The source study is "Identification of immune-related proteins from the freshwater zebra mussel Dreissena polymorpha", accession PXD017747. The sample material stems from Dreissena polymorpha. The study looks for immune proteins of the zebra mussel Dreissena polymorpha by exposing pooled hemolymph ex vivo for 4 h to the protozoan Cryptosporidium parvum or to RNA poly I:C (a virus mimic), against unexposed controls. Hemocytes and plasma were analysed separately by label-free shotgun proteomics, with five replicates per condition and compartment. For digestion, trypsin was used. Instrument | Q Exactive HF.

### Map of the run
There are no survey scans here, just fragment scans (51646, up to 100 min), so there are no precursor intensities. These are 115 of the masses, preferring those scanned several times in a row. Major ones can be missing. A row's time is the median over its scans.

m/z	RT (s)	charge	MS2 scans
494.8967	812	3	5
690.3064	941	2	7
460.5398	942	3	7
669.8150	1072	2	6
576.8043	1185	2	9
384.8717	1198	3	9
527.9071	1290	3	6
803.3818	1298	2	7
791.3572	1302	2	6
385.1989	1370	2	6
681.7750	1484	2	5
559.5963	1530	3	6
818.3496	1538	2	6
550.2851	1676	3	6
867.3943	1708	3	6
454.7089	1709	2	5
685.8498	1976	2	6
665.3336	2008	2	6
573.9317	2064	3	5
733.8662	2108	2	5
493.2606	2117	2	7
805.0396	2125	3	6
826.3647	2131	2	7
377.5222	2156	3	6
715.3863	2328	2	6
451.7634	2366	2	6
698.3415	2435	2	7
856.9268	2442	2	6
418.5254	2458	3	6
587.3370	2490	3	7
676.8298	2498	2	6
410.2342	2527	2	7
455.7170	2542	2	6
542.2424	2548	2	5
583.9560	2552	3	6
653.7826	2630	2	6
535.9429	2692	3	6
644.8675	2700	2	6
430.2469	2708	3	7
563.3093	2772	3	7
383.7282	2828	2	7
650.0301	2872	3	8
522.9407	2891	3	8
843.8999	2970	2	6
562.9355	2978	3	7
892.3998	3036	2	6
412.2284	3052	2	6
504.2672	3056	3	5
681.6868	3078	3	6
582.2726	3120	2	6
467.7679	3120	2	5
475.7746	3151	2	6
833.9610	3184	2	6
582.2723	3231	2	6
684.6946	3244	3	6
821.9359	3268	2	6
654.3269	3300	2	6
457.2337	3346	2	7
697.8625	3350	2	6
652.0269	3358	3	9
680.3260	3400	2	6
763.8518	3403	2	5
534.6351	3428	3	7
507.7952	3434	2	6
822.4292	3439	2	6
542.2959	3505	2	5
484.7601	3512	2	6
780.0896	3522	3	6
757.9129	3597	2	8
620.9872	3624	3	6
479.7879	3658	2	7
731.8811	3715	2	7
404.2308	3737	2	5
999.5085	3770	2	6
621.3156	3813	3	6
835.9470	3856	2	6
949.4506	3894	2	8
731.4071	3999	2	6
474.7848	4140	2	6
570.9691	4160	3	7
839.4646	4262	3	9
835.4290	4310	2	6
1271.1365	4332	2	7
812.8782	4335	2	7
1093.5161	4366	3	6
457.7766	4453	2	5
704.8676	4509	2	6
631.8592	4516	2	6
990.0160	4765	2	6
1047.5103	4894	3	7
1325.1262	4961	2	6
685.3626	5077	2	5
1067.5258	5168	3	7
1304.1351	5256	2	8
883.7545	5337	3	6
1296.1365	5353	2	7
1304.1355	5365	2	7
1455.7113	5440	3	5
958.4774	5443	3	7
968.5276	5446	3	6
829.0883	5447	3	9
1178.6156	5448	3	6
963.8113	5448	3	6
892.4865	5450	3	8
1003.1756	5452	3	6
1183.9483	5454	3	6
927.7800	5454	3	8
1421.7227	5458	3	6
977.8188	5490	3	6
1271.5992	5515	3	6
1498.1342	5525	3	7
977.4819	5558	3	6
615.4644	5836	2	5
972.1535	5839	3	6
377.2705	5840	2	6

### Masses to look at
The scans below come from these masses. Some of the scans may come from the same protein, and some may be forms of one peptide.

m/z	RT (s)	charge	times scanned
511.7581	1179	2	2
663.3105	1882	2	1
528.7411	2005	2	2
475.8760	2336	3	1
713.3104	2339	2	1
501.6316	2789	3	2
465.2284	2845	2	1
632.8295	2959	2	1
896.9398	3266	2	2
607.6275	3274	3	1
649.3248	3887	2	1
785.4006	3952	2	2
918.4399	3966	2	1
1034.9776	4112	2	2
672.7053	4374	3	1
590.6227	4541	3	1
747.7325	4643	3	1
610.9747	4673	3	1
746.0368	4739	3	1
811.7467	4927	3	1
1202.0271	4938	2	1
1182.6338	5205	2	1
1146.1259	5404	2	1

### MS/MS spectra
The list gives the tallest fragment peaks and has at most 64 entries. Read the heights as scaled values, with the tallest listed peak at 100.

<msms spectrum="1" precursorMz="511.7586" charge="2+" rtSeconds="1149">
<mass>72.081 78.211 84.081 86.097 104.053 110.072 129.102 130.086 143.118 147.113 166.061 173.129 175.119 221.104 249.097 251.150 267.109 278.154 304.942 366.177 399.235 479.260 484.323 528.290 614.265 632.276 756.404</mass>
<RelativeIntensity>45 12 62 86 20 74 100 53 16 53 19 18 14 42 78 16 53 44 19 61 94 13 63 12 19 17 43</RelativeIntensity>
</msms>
Putative IDs:
1. EHIDHLMK | very high
Ion assignments:
129.102: y1-H2O
86.097: Imm-L/I
249.097: b2-H2O
110.072: Imm-H
84.081: Imm-K-NH3
366.177: internal HID
147.113: y1
130.086: y1-NH3
267.109: b2
278.154: y2
756.404: y6
104.053: Imm-M
614.265: b5-H2O
632.276: b5
251.150: internal HI
479.260: internal IDHL
528.290: y4

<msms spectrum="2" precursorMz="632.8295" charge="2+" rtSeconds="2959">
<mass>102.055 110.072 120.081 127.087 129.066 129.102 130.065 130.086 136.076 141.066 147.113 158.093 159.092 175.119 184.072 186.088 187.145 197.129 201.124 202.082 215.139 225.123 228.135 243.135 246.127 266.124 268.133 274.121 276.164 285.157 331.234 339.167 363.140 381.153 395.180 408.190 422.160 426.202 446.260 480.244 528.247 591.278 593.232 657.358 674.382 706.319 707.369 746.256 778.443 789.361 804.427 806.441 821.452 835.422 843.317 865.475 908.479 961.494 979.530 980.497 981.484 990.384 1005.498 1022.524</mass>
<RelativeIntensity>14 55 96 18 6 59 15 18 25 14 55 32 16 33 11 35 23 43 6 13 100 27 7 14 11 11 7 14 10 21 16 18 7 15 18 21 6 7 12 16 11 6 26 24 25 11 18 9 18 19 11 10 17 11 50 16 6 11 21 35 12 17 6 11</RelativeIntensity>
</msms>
Putative IDs:
1. ELNSFGK[Carbamyl]DAIK | high
Ion assignments:
215.139: a2
120.081: Imm-F
129.102: y1-H2O
147.113: y1
225.123: b2-H2O
674.382: y6
657.358: y6-NH3
339.167: b3-H2O
130.086: y1-NH3
821.452: y7
331.234: y3
243.135: b2
102.055: a1
446.260: y4
804.427: y7-NH3
1022.524: y9
426.202: b4-H2O
1005.498: y9-NH3
591.278: b5
908.479: y8

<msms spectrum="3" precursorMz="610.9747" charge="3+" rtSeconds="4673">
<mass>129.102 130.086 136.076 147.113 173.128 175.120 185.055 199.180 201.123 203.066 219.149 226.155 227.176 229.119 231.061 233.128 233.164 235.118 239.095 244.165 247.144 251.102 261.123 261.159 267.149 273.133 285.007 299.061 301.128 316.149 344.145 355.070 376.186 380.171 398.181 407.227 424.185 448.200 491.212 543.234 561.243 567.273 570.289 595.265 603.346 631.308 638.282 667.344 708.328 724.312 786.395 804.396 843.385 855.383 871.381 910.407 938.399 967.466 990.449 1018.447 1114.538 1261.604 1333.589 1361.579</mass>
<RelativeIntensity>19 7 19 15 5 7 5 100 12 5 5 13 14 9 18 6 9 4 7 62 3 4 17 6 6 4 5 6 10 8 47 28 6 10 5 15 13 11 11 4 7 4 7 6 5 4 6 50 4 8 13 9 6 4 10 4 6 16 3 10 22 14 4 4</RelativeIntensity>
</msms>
Putative IDs:
1. LIDDLFFYHPYYPK | very high
Ion assignments:
199.180: a2
244.165: y2
667.344: y5
344.145: internal IDD
1114.538: y8
129.102: y1-H2O
136.076: Imm-Y
231.061: internal DD
261.123: internal PY
967.466: y7
407.227: y3
147.113: y1
1261.604: b10
227.176: b2
424.185: internal PYY
226.155: y2-H2O
201.123: internal ID-CO
491.212: internal DDLF
448.200: internal FYH
301.128: internal YH
804.396: y6
229.119: internal ID
233.164: internal LF-CO
561.243: internal YHPY
130.086: y1-NH3
570.289: y4
261.159: internal LF
376.186: internal DLF
595.265: internal FFYH
233.128: internal PY-CO
203.066: internal DD-CO
398.181: internal YHP
235.118: internal HP
631.308: b10++
273.133: internal YH-CO

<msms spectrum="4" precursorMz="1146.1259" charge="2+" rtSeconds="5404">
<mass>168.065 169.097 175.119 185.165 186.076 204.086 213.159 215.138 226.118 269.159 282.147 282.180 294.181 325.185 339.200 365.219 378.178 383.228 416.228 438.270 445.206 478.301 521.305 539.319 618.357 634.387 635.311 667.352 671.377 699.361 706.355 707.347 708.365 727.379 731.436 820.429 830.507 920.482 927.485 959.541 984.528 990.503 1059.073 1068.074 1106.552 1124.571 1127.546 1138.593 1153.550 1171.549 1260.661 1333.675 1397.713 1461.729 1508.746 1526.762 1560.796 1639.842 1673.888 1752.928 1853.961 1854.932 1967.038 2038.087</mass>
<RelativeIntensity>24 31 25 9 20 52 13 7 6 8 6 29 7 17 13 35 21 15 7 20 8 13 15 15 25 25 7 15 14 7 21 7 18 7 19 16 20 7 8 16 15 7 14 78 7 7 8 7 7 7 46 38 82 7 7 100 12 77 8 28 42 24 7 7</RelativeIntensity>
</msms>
Putative IDs:
1. GVPALTIIEHDWEVITSGVVR | very high
Ion assignments:
1526.762: y13
1397.713: y12
1068.074: y19++
1639.842: y14
1260.661: y11
1853.961: y16
169.097: internal PA
282.180: internal PAL
1752.928: y15
175.119: y1
618.357: y6
634.387: b7-H2O
438.270: b5
830.507: y8
731.436: y7
325.185: b4
959.541: y9
820.429: y14++
539.319: b6
383.228: internal PALT
521.305: b6-H2O
1059.073: b20++
213.159: internal VI
1560.796: b14
185.165: internal VI-CO
1673.888: b15
927.485: y16++
699.361: y12++
215.138: internal LT
1967.038: y17
1508.746: y13-H2O
2038.087: y18
1461.729: b13

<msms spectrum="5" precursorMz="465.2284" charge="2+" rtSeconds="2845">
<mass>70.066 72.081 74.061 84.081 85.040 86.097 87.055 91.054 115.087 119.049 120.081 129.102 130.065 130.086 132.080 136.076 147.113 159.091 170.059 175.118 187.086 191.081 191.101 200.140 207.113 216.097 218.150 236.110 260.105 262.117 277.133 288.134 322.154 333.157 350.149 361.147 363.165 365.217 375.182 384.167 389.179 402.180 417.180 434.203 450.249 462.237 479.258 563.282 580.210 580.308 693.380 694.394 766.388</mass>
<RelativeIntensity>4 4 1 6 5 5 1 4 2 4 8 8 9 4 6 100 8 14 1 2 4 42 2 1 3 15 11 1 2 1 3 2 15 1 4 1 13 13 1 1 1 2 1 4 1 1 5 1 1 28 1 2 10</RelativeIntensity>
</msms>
Putative IDs:
1. YWTNFAK | very high
Ion assignments:
136.076: Imm-Y
580.308: y5
322.154: a2
216.097: internal TN
159.091: Imm-W
363.165: internal TNF
365.217: y3
218.150: y2
766.388: y6
147.113: y1
129.102: y1-H2O
120.081: Imm-F
84.081: Imm-K-NH3
479.258: y4
130.086: y1-NH3
350.149: b2
434.203: internal TNFA
288.134: internal WT
262.117: internal NF
375.182: y6-NH3++
200.140: y2-H2O
333.157: internal NFA
87.055: Imm-N
563.282: y5-NH3
74.061: Imm-T
462.237: y4-NH3

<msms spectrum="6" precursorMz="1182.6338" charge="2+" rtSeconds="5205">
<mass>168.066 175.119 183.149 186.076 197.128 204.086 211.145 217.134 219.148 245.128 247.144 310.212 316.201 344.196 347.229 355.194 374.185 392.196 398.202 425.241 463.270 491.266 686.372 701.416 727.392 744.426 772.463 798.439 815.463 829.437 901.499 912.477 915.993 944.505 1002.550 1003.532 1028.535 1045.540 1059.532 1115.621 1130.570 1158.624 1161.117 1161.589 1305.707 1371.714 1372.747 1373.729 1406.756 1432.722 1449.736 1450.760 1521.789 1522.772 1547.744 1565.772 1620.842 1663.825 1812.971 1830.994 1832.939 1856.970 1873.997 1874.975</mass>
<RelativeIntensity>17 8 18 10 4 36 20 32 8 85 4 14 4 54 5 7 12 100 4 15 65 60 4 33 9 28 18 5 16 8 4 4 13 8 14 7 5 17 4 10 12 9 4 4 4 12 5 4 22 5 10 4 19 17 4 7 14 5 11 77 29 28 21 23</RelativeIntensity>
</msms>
Putative IDs:
1. FPFVPIVDGSFLTEAPEK[Carbamyl]SIK | low
Ion assignments:
392.196: b3
245.128: b2
463.270: a4
491.266: b4
344.196: internal PFV
217.134: a2
744.426: y6
1856.970: y17-NH3
1873.997: y17
211.145: internal PI
183.149: internal PI-CO
1045.540: y9
815.463: y7
425.241: internal PIVD
1620.842: b15
310.212: internal VPI
374.185: b3-H2O
1449.736: y13
727.392: y6-NH3
1158.624: y10
944.505: y8
219.148: internal FV-CO
1432.722: y13-NH3
347.229: y3
1663.825: y15
1028.535: y9-NH3
798.439: y7-NH3
197.128: internal VP
1305.707: y11
247.144: internal FV
1547.744: y14-NH3
398.202: internal PEK[Carbamyl]
1059.532: b10

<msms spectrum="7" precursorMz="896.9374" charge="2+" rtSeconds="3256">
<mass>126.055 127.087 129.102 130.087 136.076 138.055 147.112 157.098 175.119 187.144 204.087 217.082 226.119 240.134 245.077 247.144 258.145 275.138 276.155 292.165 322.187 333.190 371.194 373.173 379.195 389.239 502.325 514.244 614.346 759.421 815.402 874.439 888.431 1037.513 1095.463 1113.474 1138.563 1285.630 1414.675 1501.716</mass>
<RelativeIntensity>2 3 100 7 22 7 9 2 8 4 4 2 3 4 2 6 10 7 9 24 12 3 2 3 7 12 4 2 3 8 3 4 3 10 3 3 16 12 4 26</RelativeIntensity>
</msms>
Putative IDs:
1. YKSEFTYDEQLLEK | very high
Ion assignments:
129.102: y1-H2O
1501.716: y12
292.165: b2
136.076: Imm-Y
1138.563: y9
389.239: y3
1285.630: y10
258.145: y2-H2O
1037.513: y8
276.155: y2
147.112: y1
759.421: y6
130.087: y1-NH3
275.138: b2-NH3
379.195: b3
1414.675: y11
502.325: y4
815.402: y13++
888.431: p-NH3++
217.082: internal SE
245.077: internal DE
371.194: internal EQL

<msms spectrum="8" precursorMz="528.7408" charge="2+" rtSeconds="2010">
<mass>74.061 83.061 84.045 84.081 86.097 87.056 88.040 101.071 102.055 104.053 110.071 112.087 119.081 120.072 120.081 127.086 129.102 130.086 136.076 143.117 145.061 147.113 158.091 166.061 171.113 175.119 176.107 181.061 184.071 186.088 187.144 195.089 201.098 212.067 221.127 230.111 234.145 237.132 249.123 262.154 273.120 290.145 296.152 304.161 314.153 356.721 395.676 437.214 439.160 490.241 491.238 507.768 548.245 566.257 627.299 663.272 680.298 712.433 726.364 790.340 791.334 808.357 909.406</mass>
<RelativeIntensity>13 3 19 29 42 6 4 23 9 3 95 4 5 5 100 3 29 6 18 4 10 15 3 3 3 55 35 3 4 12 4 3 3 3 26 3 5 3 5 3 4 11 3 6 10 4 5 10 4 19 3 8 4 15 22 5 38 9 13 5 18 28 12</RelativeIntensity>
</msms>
Putative IDs:
1. FTQNEFDR | very high
Ion assignments:
120.081: Imm-F
175.119: y1
680.298: y5
808.357: y6
221.127: a2
101.071: Imm-Q
84.045: Imm-E-H2O
791.334: y6-NH3
566.257: y4
74.061: Imm-T
909.406: y7
290.145: y2
437.214: y3
102.055: Imm-E
87.056: Imm-N
249.123: b2
790.340: y6-H2O
395.676: y6-H2O++
663.272: y5-NH3
273.120: y2-NH3
88.040: Imm-D
112.087: Imm-R-NH3
548.245: y4-H2O
158.091: y1-NH3

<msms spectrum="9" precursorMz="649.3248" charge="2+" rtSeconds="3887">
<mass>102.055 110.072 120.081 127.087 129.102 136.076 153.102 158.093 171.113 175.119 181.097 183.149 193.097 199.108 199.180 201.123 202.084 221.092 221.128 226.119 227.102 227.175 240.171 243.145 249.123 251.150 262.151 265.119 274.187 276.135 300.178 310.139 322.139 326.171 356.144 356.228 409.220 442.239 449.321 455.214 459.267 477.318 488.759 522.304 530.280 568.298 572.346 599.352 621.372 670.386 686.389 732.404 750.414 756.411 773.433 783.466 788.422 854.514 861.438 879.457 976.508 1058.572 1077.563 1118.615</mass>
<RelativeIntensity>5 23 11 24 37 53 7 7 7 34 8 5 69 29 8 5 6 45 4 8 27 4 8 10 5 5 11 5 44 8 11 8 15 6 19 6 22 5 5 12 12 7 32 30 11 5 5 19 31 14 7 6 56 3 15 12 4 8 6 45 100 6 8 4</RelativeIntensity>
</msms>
Putative IDs:
1. GYTPEEVIFSR | very high
Ion assignments:
976.508: y8
193.097: a2
750.414: y6
136.076: Imm-Y
879.457: y7
221.092: b2
175.119: y1
488.759: y8++
621.372: y5
522.304: y4
199.108: internal TP
227.102: internal PE
409.220: y3
356.144: internal PEE
322.139: b3
455.214: internal PEEV
262.151: y2
120.081: Imm-F
530.280: y9-H2O++
181.097: internal TP-H2O
1077.563: y9
158.093: y1-NH3
171.113: internal TP-CO
861.438: y7-H2O
732.404: y6-H2O
265.119: internal YT
568.298: internal PEEVI
102.055: Imm-E

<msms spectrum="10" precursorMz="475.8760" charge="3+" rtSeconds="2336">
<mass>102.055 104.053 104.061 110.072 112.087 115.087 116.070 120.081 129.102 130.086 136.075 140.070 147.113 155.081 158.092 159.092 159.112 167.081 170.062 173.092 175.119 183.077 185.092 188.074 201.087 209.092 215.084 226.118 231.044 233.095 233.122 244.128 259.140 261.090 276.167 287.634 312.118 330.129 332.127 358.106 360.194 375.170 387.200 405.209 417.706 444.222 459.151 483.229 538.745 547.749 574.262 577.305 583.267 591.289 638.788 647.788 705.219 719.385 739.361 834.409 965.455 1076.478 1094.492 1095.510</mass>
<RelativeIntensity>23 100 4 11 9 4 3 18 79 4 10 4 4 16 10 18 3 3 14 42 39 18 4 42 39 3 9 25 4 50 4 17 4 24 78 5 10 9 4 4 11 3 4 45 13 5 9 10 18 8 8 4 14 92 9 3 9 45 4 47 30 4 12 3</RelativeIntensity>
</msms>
Putative IDs:
1. MEAEMDKWETR | very high
Ion assignments:
104.053: Imm-M
591.289: y4
276.167: y2
233.095: a2
834.409: y6
719.385: y5
405.209: y3
173.092: internal EA-CO
175.119: y1
201.087: internal EA
965.455: y7
261.090: b2
102.055: Imm-E
538.745: y8-H2O++
159.092: Imm-W
183.077: internal EA-H2O
244.128: internal DK
583.267: y9++
417.706: y6++
1094.492: y8
360.194: y5++
158.092: y1-NH3
312.118: internal EAE-H2O
483.229: y7++
112.087: Imm-R-NH3
330.129: internal EAE
638.788: y10-H2O++
574.262: y4-NH3
547.749: y8++
287.634: y4-NH3++
444.222: internal KWE
259.140: y2-NH3
1076.478: y8-H2O
387.200: y3-H2O
332.127: b3
375.170: internal MDK
647.788: y10++

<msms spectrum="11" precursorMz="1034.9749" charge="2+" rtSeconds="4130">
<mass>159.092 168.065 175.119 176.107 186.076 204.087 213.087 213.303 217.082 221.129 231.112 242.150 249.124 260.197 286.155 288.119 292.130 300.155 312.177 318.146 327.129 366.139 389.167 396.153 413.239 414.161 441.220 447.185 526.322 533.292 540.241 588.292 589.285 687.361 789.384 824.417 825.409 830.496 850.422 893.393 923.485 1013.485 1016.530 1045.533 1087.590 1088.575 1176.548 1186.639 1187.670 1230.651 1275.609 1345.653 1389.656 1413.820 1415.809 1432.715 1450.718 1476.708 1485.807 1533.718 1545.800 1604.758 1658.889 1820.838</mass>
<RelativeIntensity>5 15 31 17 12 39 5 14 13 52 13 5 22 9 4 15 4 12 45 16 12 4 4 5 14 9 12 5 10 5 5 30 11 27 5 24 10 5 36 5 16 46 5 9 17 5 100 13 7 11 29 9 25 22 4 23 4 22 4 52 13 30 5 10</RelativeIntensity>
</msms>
Putative IDs:
1. FTSEAGSNVYYYVFEHR | very high
Ion assignments:
1176.548: y8
221.129: a2
1533.718: y12
1013.485: y7
312.177: y2
850.422: y6
175.119: y1
588.292: y4
1604.758: y13
1275.609: y9
687.361: y5
1389.656: y10
249.124: b2
1476.708: y11
318.146: b3-H2O
288.119: internal SEA
231.112: b2-H2O
217.082: internal SE
441.220: y3
1820.838: y15
893.393: b9
447.185: b4-H2O
389.167: internal TSEA

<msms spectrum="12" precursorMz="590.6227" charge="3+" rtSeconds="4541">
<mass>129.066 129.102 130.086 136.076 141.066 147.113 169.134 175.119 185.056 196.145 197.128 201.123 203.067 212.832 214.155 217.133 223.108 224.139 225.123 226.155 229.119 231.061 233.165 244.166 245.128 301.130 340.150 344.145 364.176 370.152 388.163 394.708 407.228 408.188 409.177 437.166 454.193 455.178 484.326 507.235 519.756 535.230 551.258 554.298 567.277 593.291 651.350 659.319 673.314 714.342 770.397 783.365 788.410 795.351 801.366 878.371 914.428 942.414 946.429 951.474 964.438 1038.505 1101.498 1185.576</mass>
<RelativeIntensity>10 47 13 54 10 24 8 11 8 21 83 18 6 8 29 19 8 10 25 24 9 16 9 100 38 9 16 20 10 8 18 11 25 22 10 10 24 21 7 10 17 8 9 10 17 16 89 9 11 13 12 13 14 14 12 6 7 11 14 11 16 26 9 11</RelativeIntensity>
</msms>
Putative IDs:
1. QLDDLFSYHPFYPK | very high
Ion assignments:
244.166: y2
651.350: y5
136.076: Imm-Y
129.102: y1-H2O
245.128: internal PF
214.155: a2
1038.505: y8
407.228: y3
225.123: b2-NH3
454.193: b4-H2O
147.113: y1
226.155: y2-H2O
455.178: b4-NH3
344.145: internal LDD
217.133: internal PF-CO
388.163: internal SYH
201.123: internal LD-CO
519.756: y8++
567.277: b5-H2O
231.061: internal DD
593.291: y9++
340.150: b3-NH3
964.438: b8-H2O
788.410: y6
714.342: b6-H2O
130.086: y1-NH3
951.474: y7
673.314: b11-H2O++
1185.576: y9
394.708: y6++
554.298: y4
224.139: b2-H2O
551.258: b9-H2O++
301.130: internal YH
229.119: internal LD
1101.498: b9-H2O
370.152: internal SYH-H2O
535.230: internal FSYH
203.067: internal DD-CO

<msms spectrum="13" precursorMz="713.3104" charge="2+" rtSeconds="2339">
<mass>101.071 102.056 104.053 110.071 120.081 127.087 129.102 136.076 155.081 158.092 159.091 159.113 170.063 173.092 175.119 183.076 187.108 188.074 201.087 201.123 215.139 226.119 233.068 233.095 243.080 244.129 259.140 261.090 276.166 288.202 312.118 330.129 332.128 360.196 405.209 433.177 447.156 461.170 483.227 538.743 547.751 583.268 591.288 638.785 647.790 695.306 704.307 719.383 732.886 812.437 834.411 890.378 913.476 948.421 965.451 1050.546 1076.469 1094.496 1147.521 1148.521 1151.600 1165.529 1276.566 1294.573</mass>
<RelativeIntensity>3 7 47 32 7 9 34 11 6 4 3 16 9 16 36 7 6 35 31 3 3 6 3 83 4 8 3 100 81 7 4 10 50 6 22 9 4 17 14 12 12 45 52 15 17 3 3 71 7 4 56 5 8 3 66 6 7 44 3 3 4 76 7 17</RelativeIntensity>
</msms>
The same neutral mass as scan 10, in a different charge state and at about the same time. Shared peaks include that scan's y5++, y6, y7, y7++, y8, y8++, y9++ and y10++.
Putative IDs:
1. MEAEMDKWETR | very high
Ion assignments:
261.090: b2
233.095: a2
276.166: y2
1165.529: y9
719.383: y5
965.451: y7
834.411: y6
591.288: y4
332.128: b3
104.053: Imm-M
583.268: y9++
1094.496: y8
175.119: y1
201.087: internal EA
405.209: y3
461.170: b4
1294.573: y10
647.790: y10++
173.092: internal EA-CO
638.785: y10-H2O++
483.227: y7++
547.751: y8++
538.743: y8-H2O++
330.129: internal EAE
433.177: a4
244.129: internal DK
183.076: internal EA-H2O
102.056: Imm-E
1276.566: y10-H2O
360.196: y5++
158.092: y1-NH3
243.080: b2-H2O
312.118: internal EAE-H2O
447.156: internal AEMD
1148.521: y9-H2O 13C
704.307: p-H2O++
1147.521: y9-H2O
159.091: Imm-W
259.140: y2-NH3
948.421: y7-NH3

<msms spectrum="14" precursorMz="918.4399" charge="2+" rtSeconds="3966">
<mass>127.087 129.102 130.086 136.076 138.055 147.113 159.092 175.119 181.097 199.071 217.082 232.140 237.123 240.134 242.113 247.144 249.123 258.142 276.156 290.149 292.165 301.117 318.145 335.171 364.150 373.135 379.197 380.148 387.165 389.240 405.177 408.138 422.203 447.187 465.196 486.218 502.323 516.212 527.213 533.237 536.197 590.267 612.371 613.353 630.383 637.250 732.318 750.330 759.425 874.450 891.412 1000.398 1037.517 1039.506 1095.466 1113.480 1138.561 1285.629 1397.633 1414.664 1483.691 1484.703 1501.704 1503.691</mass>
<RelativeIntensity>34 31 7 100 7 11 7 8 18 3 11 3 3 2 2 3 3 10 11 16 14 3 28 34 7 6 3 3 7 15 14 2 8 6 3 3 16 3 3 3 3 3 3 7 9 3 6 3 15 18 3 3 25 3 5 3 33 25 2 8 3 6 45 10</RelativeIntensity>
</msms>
Relative to scan 7, this peptide measures about 43.00 Da heavier. Shared peaks include scan 7's y3, y4, y6, y8, y9, y10, y11 and y12. Shifted by that mass: scan 7's b2 to 335.171, b3 to 422.203.
Putative IDs:
1. YK[Carbamyl]SEFTYDEQLLEK | high
Ion assignments:
136.076: Imm-Y
1501.704: y12
335.171: b2
1138.561: y9
129.102: y1-H2O
318.145: b2-NH3
1285.629: y10
1037.517: y8
874.450: y7
502.323: y4
759.425: y6
389.240: y3
405.177: b3-NH3
276.156: y2
147.113: y1
217.082: internal SE
258.142: y2-H2O
630.383: y5
1414.664: y11
422.203: b3
130.086: y1-NH3
364.150: internal SEF
613.353: y5-NH3
373.135: internal DEQ
380.148: internal TYD
486.218: internal DEQL
1483.691: y12-H2O
465.196: internal SEFT
199.071: internal SE-H2O
612.371: y5-H2O
527.213: internal FTYD
536.197: internal YDEQ
249.123: internal FT
533.237: b4-H2O
408.138: internal YDE

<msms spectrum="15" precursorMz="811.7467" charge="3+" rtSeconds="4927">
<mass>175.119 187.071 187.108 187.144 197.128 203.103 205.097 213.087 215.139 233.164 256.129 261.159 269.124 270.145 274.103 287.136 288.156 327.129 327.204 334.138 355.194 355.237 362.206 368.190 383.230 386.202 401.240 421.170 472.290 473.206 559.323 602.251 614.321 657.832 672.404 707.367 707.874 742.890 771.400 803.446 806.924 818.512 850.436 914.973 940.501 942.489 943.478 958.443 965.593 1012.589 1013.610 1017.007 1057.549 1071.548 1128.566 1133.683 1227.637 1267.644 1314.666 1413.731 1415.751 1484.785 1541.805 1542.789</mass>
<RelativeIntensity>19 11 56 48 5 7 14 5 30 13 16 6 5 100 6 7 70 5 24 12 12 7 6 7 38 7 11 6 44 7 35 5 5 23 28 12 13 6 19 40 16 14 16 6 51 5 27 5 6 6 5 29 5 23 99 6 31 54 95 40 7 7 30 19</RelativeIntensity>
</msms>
Putative IDs:
1. SVTLFGESAGAVSVGMHMLSPLSR | very high
Ion assignments:
270.145: b3-H2O
1128.566: y10
1314.666: y12
288.156: b3
187.108: b2
940.501: y8
187.144: internal TL-CO
472.290: y4
1413.731: y13
803.446: y7
383.230: b4-H2O
559.323: y5
1227.637: y11
215.139: internal TL
1541.805: y15
1017.007: y20++
672.404: y6
943.478: y19++
657.832: y12++
1071.548: y9
771.400: y15++
175.119: y1
850.436: y17++
806.924: y16++
205.097: internal FG
707.874: y13++ 13C
233.164: internal LF-CO
707.367: y13++
334.138: internal FGE
401.240: b4
187.071: internal GE
287.136: internal SAGA
1484.785: y14
742.890: y14++
261.159: internal LF
274.103: internal GES
362.206: internal TLF
421.170: internal FGES
197.128: internal TL-H2O
614.321: y11++

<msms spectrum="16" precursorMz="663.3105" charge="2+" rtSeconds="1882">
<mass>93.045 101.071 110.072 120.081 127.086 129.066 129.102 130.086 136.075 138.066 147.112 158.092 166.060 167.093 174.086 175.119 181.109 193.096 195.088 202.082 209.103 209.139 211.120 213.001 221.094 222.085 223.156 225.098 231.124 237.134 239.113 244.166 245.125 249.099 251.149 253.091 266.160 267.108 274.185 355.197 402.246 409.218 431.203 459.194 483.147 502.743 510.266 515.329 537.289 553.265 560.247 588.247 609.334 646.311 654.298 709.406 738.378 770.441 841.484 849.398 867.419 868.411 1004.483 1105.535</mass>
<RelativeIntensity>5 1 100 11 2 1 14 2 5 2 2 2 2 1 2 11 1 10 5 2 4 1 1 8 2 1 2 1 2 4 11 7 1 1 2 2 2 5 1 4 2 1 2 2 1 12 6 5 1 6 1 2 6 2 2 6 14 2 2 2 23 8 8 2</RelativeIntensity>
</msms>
Putative IDs:
1. GYTHEEVTFSR | very high
Ion assignments:
110.072: Imm-H
867.419: y7
738.378: y6
502.743: y8++
120.081: Imm-F
175.119: y1
239.113: internal TH
193.096: a2
1004.483: y8
609.334: y5
510.266: y4
553.265: y9++
136.075: Imm-Y
267.108: internal HE
221.094: b2
158.092: y1-NH3
1105.535: y9
588.247: b5
654.298: p-H2O++
459.194: b4
431.203: a4
849.398: y7-H2O
249.099: internal HE-H2O
245.125: y2-NH3
211.120: internal TH-CO
560.247: a5
409.218: y3

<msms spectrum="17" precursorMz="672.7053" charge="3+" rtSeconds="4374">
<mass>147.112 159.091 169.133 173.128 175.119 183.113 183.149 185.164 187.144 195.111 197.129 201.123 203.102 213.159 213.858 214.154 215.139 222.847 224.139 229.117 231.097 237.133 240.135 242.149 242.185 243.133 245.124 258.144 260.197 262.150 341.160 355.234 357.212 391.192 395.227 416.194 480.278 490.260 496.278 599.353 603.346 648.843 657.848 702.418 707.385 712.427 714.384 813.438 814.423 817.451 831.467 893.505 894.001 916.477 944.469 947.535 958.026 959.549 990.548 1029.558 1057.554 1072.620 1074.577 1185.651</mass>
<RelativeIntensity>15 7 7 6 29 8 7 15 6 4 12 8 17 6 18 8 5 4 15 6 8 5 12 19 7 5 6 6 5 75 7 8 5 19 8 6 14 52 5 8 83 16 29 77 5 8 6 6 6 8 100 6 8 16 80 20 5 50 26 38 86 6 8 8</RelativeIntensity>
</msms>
Putative IDs:
1. TEDSRLELIKEVLVESR | very high
Ion assignments:
831.467: y7
1057.554: b9
603.346: y5
944.469: b8
702.418: y6
262.150: y2
490.260: y4
959.549: y8
1029.558: a9
657.848: b11++
175.119: y1
391.192: y3
203.102: a2
916.477: a8
648.843: b11-H2O++
185.164: internal VL-CO
480.278: y8++
240.135: internal KE-H2O
894.001: y15++ 13C
201.123: internal EV-CO
231.097: b2
1185.651: b10
242.185: internal IK
213.159: internal VL
814.423: y7-NH3
1072.620: y9
813.438: y7-H2O
893.505: y15++
229.117: internal EV
245.124: y2-NH3
258.144: internal KE
416.194: b7++
215.139: internal LE-CO
958.026: y16++
707.385: b12++
243.133: internal LE
357.212: internal KEV

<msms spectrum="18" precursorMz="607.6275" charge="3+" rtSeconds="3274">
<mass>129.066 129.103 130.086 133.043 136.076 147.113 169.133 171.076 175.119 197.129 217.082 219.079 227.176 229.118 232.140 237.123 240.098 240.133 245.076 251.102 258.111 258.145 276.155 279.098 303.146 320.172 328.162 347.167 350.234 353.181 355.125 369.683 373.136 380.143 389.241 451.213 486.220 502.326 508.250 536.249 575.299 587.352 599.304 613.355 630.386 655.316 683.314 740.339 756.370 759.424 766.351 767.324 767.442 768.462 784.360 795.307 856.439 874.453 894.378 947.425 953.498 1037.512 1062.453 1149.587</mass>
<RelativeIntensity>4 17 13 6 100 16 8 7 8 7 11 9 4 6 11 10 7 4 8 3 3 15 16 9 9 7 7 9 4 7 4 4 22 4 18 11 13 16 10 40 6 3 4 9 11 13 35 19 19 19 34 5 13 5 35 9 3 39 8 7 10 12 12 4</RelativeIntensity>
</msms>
Putative IDs:
1. YRSEFTYDEQLLEK | very high
Ion assignments:
136.076: Imm-Y
536.249: b4
874.453: y7
683.314: b5
784.360: b6
766.351: b6-H2O
373.136: internal DEQ
756.370: a6
759.424: y6
389.241: y3
129.103: y1-H2O
276.155: y2
502.326: y4
147.113: y1
258.145: y2-H2O
130.086: y1-NH3
486.220: internal DEQL
655.316: a5
1037.512: y8
1062.453: b8
630.386: y5
217.082: internal SE
508.250: a4
303.146: b2-NH3
279.098: internal YD
613.355: y5-NH3
245.076: internal DE
320.172: b2
947.425: b7
380.143: internal TYD
227.176: internal LL
355.125: internal DEQ-H2O
251.102: internal YD-CO
856.439: y7-H2O

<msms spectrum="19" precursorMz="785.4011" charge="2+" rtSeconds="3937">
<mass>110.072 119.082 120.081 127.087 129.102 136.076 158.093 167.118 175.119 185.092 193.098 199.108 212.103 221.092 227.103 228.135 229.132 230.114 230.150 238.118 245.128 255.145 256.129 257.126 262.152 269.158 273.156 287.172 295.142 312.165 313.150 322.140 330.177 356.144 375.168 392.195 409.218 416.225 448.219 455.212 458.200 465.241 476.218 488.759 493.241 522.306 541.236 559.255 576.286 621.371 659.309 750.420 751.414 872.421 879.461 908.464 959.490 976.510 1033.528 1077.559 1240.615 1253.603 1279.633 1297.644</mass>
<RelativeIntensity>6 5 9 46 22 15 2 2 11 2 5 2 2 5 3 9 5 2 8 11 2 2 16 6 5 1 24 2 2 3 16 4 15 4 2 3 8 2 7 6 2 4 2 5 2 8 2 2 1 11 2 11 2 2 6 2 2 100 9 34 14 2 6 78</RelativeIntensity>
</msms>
Compared with scan 9, the neutral mass is about 272.15 Da heavier. The peaks in common include that scan's y3, y4, y5, y6, y7, y8, y8++ and y9. Moved by the same mass: that scan's b2 to 493.241 (b4 here).
Putative IDs:
1. TK[Carbamyl]GYTPEEVIFSR | high
Ion assignments:
976.510: y8
1297.644: y11
1077.559: y9
273.156: b2
256.129: b2-NH3
313.150: b3-NH3
136.076: Imm-Y
330.177: b3
1240.615: y10
175.119: y1
621.371: y5
750.420: y6
120.081: Imm-F
409.218: y3
522.306: y4
879.461: y7
455.212: internal PEEV
1279.633: y11-H2O
488.759: y8++
193.098: internal GY-CO
221.092: internal GY
262.152: y2
229.132: internal K[Carbamyl]G
356.144: internal PEE
322.140: internal GYT
227.103: internal PE
312.165: b3-H2O
392.195: y3-NH3
959.490: y8-NH3
199.108: internal TP
255.145: b2-H2O
476.218: b4-NH3
245.128: y2-NH3
158.093: y1-NH3
493.241: b4

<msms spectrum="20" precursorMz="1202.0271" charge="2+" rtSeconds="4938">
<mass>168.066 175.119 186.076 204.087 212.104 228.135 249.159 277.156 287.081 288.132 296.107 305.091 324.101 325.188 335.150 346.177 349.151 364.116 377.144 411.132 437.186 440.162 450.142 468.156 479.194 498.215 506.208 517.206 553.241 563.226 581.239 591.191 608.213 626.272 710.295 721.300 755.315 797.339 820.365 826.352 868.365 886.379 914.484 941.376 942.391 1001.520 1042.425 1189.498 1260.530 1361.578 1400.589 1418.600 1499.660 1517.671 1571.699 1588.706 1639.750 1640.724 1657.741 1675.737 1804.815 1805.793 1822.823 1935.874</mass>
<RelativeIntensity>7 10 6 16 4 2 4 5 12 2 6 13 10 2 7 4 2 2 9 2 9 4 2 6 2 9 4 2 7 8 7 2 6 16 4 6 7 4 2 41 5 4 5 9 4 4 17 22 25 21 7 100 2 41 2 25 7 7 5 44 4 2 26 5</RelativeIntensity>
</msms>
Putative IDs:
1. GSC[Carbamidomethyl]YLFSAVGTAFTDAEQYC[Carbamidomethyl]R | very high
Ion assignments:
1418.600: y12
1675.737: y15
826.352: y6
1517.671: y13
1822.823: y16
1260.530: y10
1588.706: y14
1189.498: y9
1361.578: y11
1042.425: y8
626.272: y4
305.091: b3
287.081: b3-H2O
175.119: y1
324.101: internal C[Carbamidomethyl]Y
437.186: internal C[Carbamidomethyl]YL
941.376: y7
498.215: y3
563.226: b5-H2O
1400.589: y12-H2O
553.241: a5
581.239: b5
755.315: y5
335.150: y2
468.156: b4
296.107: internal C[Carbamidomethyl]Y-CO
868.365: b8-H2O
277.156: internal YL
1657.741: y15-H2O
440.162: a4
710.295: b6-H2O
886.379: b8
249.159: internal YL-CO
228.135: internal AVG
411.132: internal SC[Carbamidomethyl]Y
1805.793: y16-NH3
450.142: b4-H2O
1499.660: y13-H2O

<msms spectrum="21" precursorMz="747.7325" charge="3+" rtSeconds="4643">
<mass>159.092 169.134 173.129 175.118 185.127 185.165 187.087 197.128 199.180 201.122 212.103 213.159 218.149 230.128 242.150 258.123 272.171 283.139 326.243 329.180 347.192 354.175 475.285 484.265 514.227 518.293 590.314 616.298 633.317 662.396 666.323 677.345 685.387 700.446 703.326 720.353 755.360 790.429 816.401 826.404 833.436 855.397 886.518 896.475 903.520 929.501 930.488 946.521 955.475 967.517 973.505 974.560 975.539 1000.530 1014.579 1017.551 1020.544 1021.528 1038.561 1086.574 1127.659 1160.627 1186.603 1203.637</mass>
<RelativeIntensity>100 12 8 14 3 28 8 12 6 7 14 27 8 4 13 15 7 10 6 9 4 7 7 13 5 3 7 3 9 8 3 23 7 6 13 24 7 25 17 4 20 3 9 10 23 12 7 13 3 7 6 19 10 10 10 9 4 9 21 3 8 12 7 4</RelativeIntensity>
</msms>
Putative IDs:
1. VILQSGSPNAAWAILSDK[Carbamyl]EAK | high
Ion assignments:
159.092: Imm-W
185.165: a2
213.159: b2
720.353: y6
1038.561: b11
833.436: y7
816.401: y7-NH3
258.123: internal AW
212.103: internal PN
242.150: internal LQ
703.326: y6-NH3
946.521: y8
929.501: y8-NH3
896.475: b9
1000.530: y9-NH3
283.139: internal PNA
1017.551: y9
633.317: y5
329.180: y3-H2O
1021.528: b11-NH3
218.149: y2
967.517: b10
1186.603: y10-NH3
201.122: y2-NH3
354.175: internal PNAA
685.387: b7
326.243: b3
1203.637: y10
1020.544: b11-H2O
347.192: y3
230.128: internal AW-CO
518.293: y4
616.298: y5-NH3
185.127: internal AI

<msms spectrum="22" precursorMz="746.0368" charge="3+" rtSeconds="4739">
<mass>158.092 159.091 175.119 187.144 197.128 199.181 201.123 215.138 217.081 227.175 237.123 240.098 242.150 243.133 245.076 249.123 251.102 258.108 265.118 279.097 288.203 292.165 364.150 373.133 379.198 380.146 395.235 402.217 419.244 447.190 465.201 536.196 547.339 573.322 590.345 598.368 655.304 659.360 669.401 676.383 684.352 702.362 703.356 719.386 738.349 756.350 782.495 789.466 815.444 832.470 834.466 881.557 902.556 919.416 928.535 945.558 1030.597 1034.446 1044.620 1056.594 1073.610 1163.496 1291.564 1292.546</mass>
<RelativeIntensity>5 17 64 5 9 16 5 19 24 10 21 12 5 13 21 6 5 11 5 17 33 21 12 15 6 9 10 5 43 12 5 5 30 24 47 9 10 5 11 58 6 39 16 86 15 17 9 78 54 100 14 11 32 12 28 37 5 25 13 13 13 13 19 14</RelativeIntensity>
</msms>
Compared with scan 7, this peptide measures about 443.23 Da heavier. Shared peaks include scan 7's b2 and b3. Shifted by that mass: scan 7's y1 to 590.345 (y4 here), y2 to 719.386 (y5 here), y3 to 832.470 (y6 here), y4 to 945.558 (y7 here).
Putative IDs:
1. YKSEFTYDEQLLEK[Carbamyl]MIR | high
Ion assignments:
832.470: y6
719.386: y5
175.119: y1
815.444: y6-NH3
590.345: y4
419.244: y3
702.362: y5-NH3
945.558: y7
288.203: y2
928.535: y7-NH3
1034.446: b8
573.322: y4-NH3
217.081: internal SE
237.123: internal TY-CO
292.165: b2
245.076: internal DE
215.138: internal LE-CO
1291.564: b10
756.350: b6
279.097: internal YD
199.181: internal LL-CO
738.349: b6-H2O
373.133: internal DEQ
1056.594: y8-NH3
1163.496: b9
243.133: internal LE
1073.610: y8
919.416: b7
364.150: internal SEF
240.098: internal EQ-H2O
258.108: internal EQ
227.175: internal LL
655.304: b5
380.146: internal TYD
249.123: internal FT
379.198: b3
265.118: internal TY
465.201: internal SEFT
242.150: internal QL
536.196: internal YDEQ
158.092: y1-NH3
402.217: y3-NH3
251.102: internal YD-CO

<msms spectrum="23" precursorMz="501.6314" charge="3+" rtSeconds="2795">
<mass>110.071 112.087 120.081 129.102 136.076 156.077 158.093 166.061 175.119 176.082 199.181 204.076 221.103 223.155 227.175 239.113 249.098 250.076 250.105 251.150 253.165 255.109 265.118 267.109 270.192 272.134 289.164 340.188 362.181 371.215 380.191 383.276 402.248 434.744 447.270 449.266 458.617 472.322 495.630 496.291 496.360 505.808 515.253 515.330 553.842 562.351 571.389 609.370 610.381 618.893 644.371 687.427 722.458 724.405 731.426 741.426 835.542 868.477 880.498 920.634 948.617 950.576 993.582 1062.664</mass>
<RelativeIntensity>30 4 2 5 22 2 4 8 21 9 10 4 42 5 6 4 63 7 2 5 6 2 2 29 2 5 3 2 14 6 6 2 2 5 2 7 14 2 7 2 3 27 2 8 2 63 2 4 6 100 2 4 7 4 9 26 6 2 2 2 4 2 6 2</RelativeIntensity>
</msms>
Putative IDs:
1. EHLILRPELINR | very high
Ion assignments:
618.893: y10++
249.098: b2-H2O
562.351: y9++
110.071: Imm-H
267.109: b2
505.808: y8++
741.426: y6
175.119: y1
458.617: y11+++
362.181: b3-H2O
199.181: internal LI-CO
515.330: y4
495.630: p-H2O+++
449.266: y7++
380.191: b3
371.215: y6++
993.582: y8-NH3
227.175: internal LI
610.381: y10-NH3++
251.150: internal HL
223.155: internal HL-CO
272.134: y2-NH3
239.113: a2
687.427: y11++
158.093: y1-NH3
112.087: Imm-R-NH3
724.405: y6-NH3
289.164: y2
496.360: internal LILR
644.371: y5
383.276: internal ILR
496.291: internal LRPE
402.248: y3
553.842: y9-NH3++
340.188: internal PEL
880.498: y7-NH3
270.192: internal LR

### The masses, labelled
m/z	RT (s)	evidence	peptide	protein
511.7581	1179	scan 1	EHIDHLMK	C-type lectin domain-containing protein (A0A9D4GEB7)
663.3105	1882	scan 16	GYTHEEVTFSR	a variant or close relative of Carboxylic ester hydrolase (A0A9D4G7A5)
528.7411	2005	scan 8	FTQNEFDR	a variant or close relative of Carboxylic ester hydrolase (A0A9D4G7A5)
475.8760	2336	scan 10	MEAEMDKWETR	C-type lectin domain-containing protein (A0A9D4GEB7)
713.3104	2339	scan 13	MEAEMDKWETR	C-type lectin domain-containing protein (A0A9D4GEB7)
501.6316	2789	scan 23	EHLILRPELINR	Carboxylic ester hydrolase (A0A9D4G7A5)
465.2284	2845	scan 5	YWTNFAK	Carboxylic ester hydrolase (A0A9D4G7A5)
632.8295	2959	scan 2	ELNSFGK[Carbamyl]DAIK	Carboxylic ester hydrolase (A0A9D4G7A5)
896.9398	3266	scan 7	YKSEFTYDEQLLEK	a variant or close relative of C-type lectin domain-containing protein (A0A9D4GEB7)
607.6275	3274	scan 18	YRSEFTYDEQLLEK	C-type lectin domain-containing protein (A0A9D4GEB7)
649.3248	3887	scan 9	GYTPEEVIFSR	Carboxylic ester hydrolase (A0A9D4G7A5)
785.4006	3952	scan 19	TK[Carbamyl]GYTPEEVIFSR	Carboxylic ester hydrolase (A0A9D4G7A5)
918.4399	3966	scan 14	YK[Carbamyl]SEFTYDEQLLEK	a variant or close relative of C-type lectin domain-containing protein (A0A9D4GEB7)
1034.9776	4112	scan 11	FTSEAGSNVYYYVFEHR	Carboxylic ester hydrolase (A0A9D4G7A5)
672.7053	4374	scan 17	TEDSRLELIKEVLVESR	a variant or close relative of C-type lectin domain-containing protein (A0A9D4GEB7)
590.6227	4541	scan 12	QLDDLFSYHPFYPK	a variant or close relative of Carboxylic ester hydrolase (A0A9D4G7A5)
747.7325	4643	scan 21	VILQSGSPNAAWAILSDK[Carbamyl]EAK	Carboxylic ester hydrolase (A0A9D4G7A5)
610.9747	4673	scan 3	LIDDLFFYHPYYPK	Carboxylic ester hydrolase (A0A9D4G7A5)
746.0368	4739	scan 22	YKSEFTYDEQLLEK[Carbamyl]MIR	a variant or close relative of C-type lectin domain-containing protein (A0A9D4GEB7)
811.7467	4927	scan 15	SVTLFGESAGAVSVGMHMLSPLSR	Carboxylic ester hydrolase (A0A9D4G7A5)
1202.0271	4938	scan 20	GSC[Carbamidomethyl]YLFSAVGTAFTDAEQYC[Carbamidomethyl]R	C-type lectin domain-containing protein (A0A9D4GEB7)
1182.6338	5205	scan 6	FPFVPIVDGSFLTEAPEK[Carbamyl]SIK (uncertain)	Carboxylic ester hydrolase (A0A9D4G7A5), if the peptide is right
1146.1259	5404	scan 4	GVPALTIIEHDWEVITSGVVR	Carboxylic ester hydrolase (A0A9D4G7A5)

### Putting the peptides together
- Scans 1, 7, 10, 13, 14, 17, 18, 20 and 22: 7 peptides of C-type lectin domain-containing protein (DPMN_142366, A0A9D4GEB7) or of its close relatives.
- Scans 2, 3, 4, 5, 8, 9, 11, 12, 15, 16, 19, 21 and 23: 13 peptides of Carboxylic ester hydrolase (DPMN_140270, A0A9D4G7A5) or of its close relatives. Scan 6 may belong here too.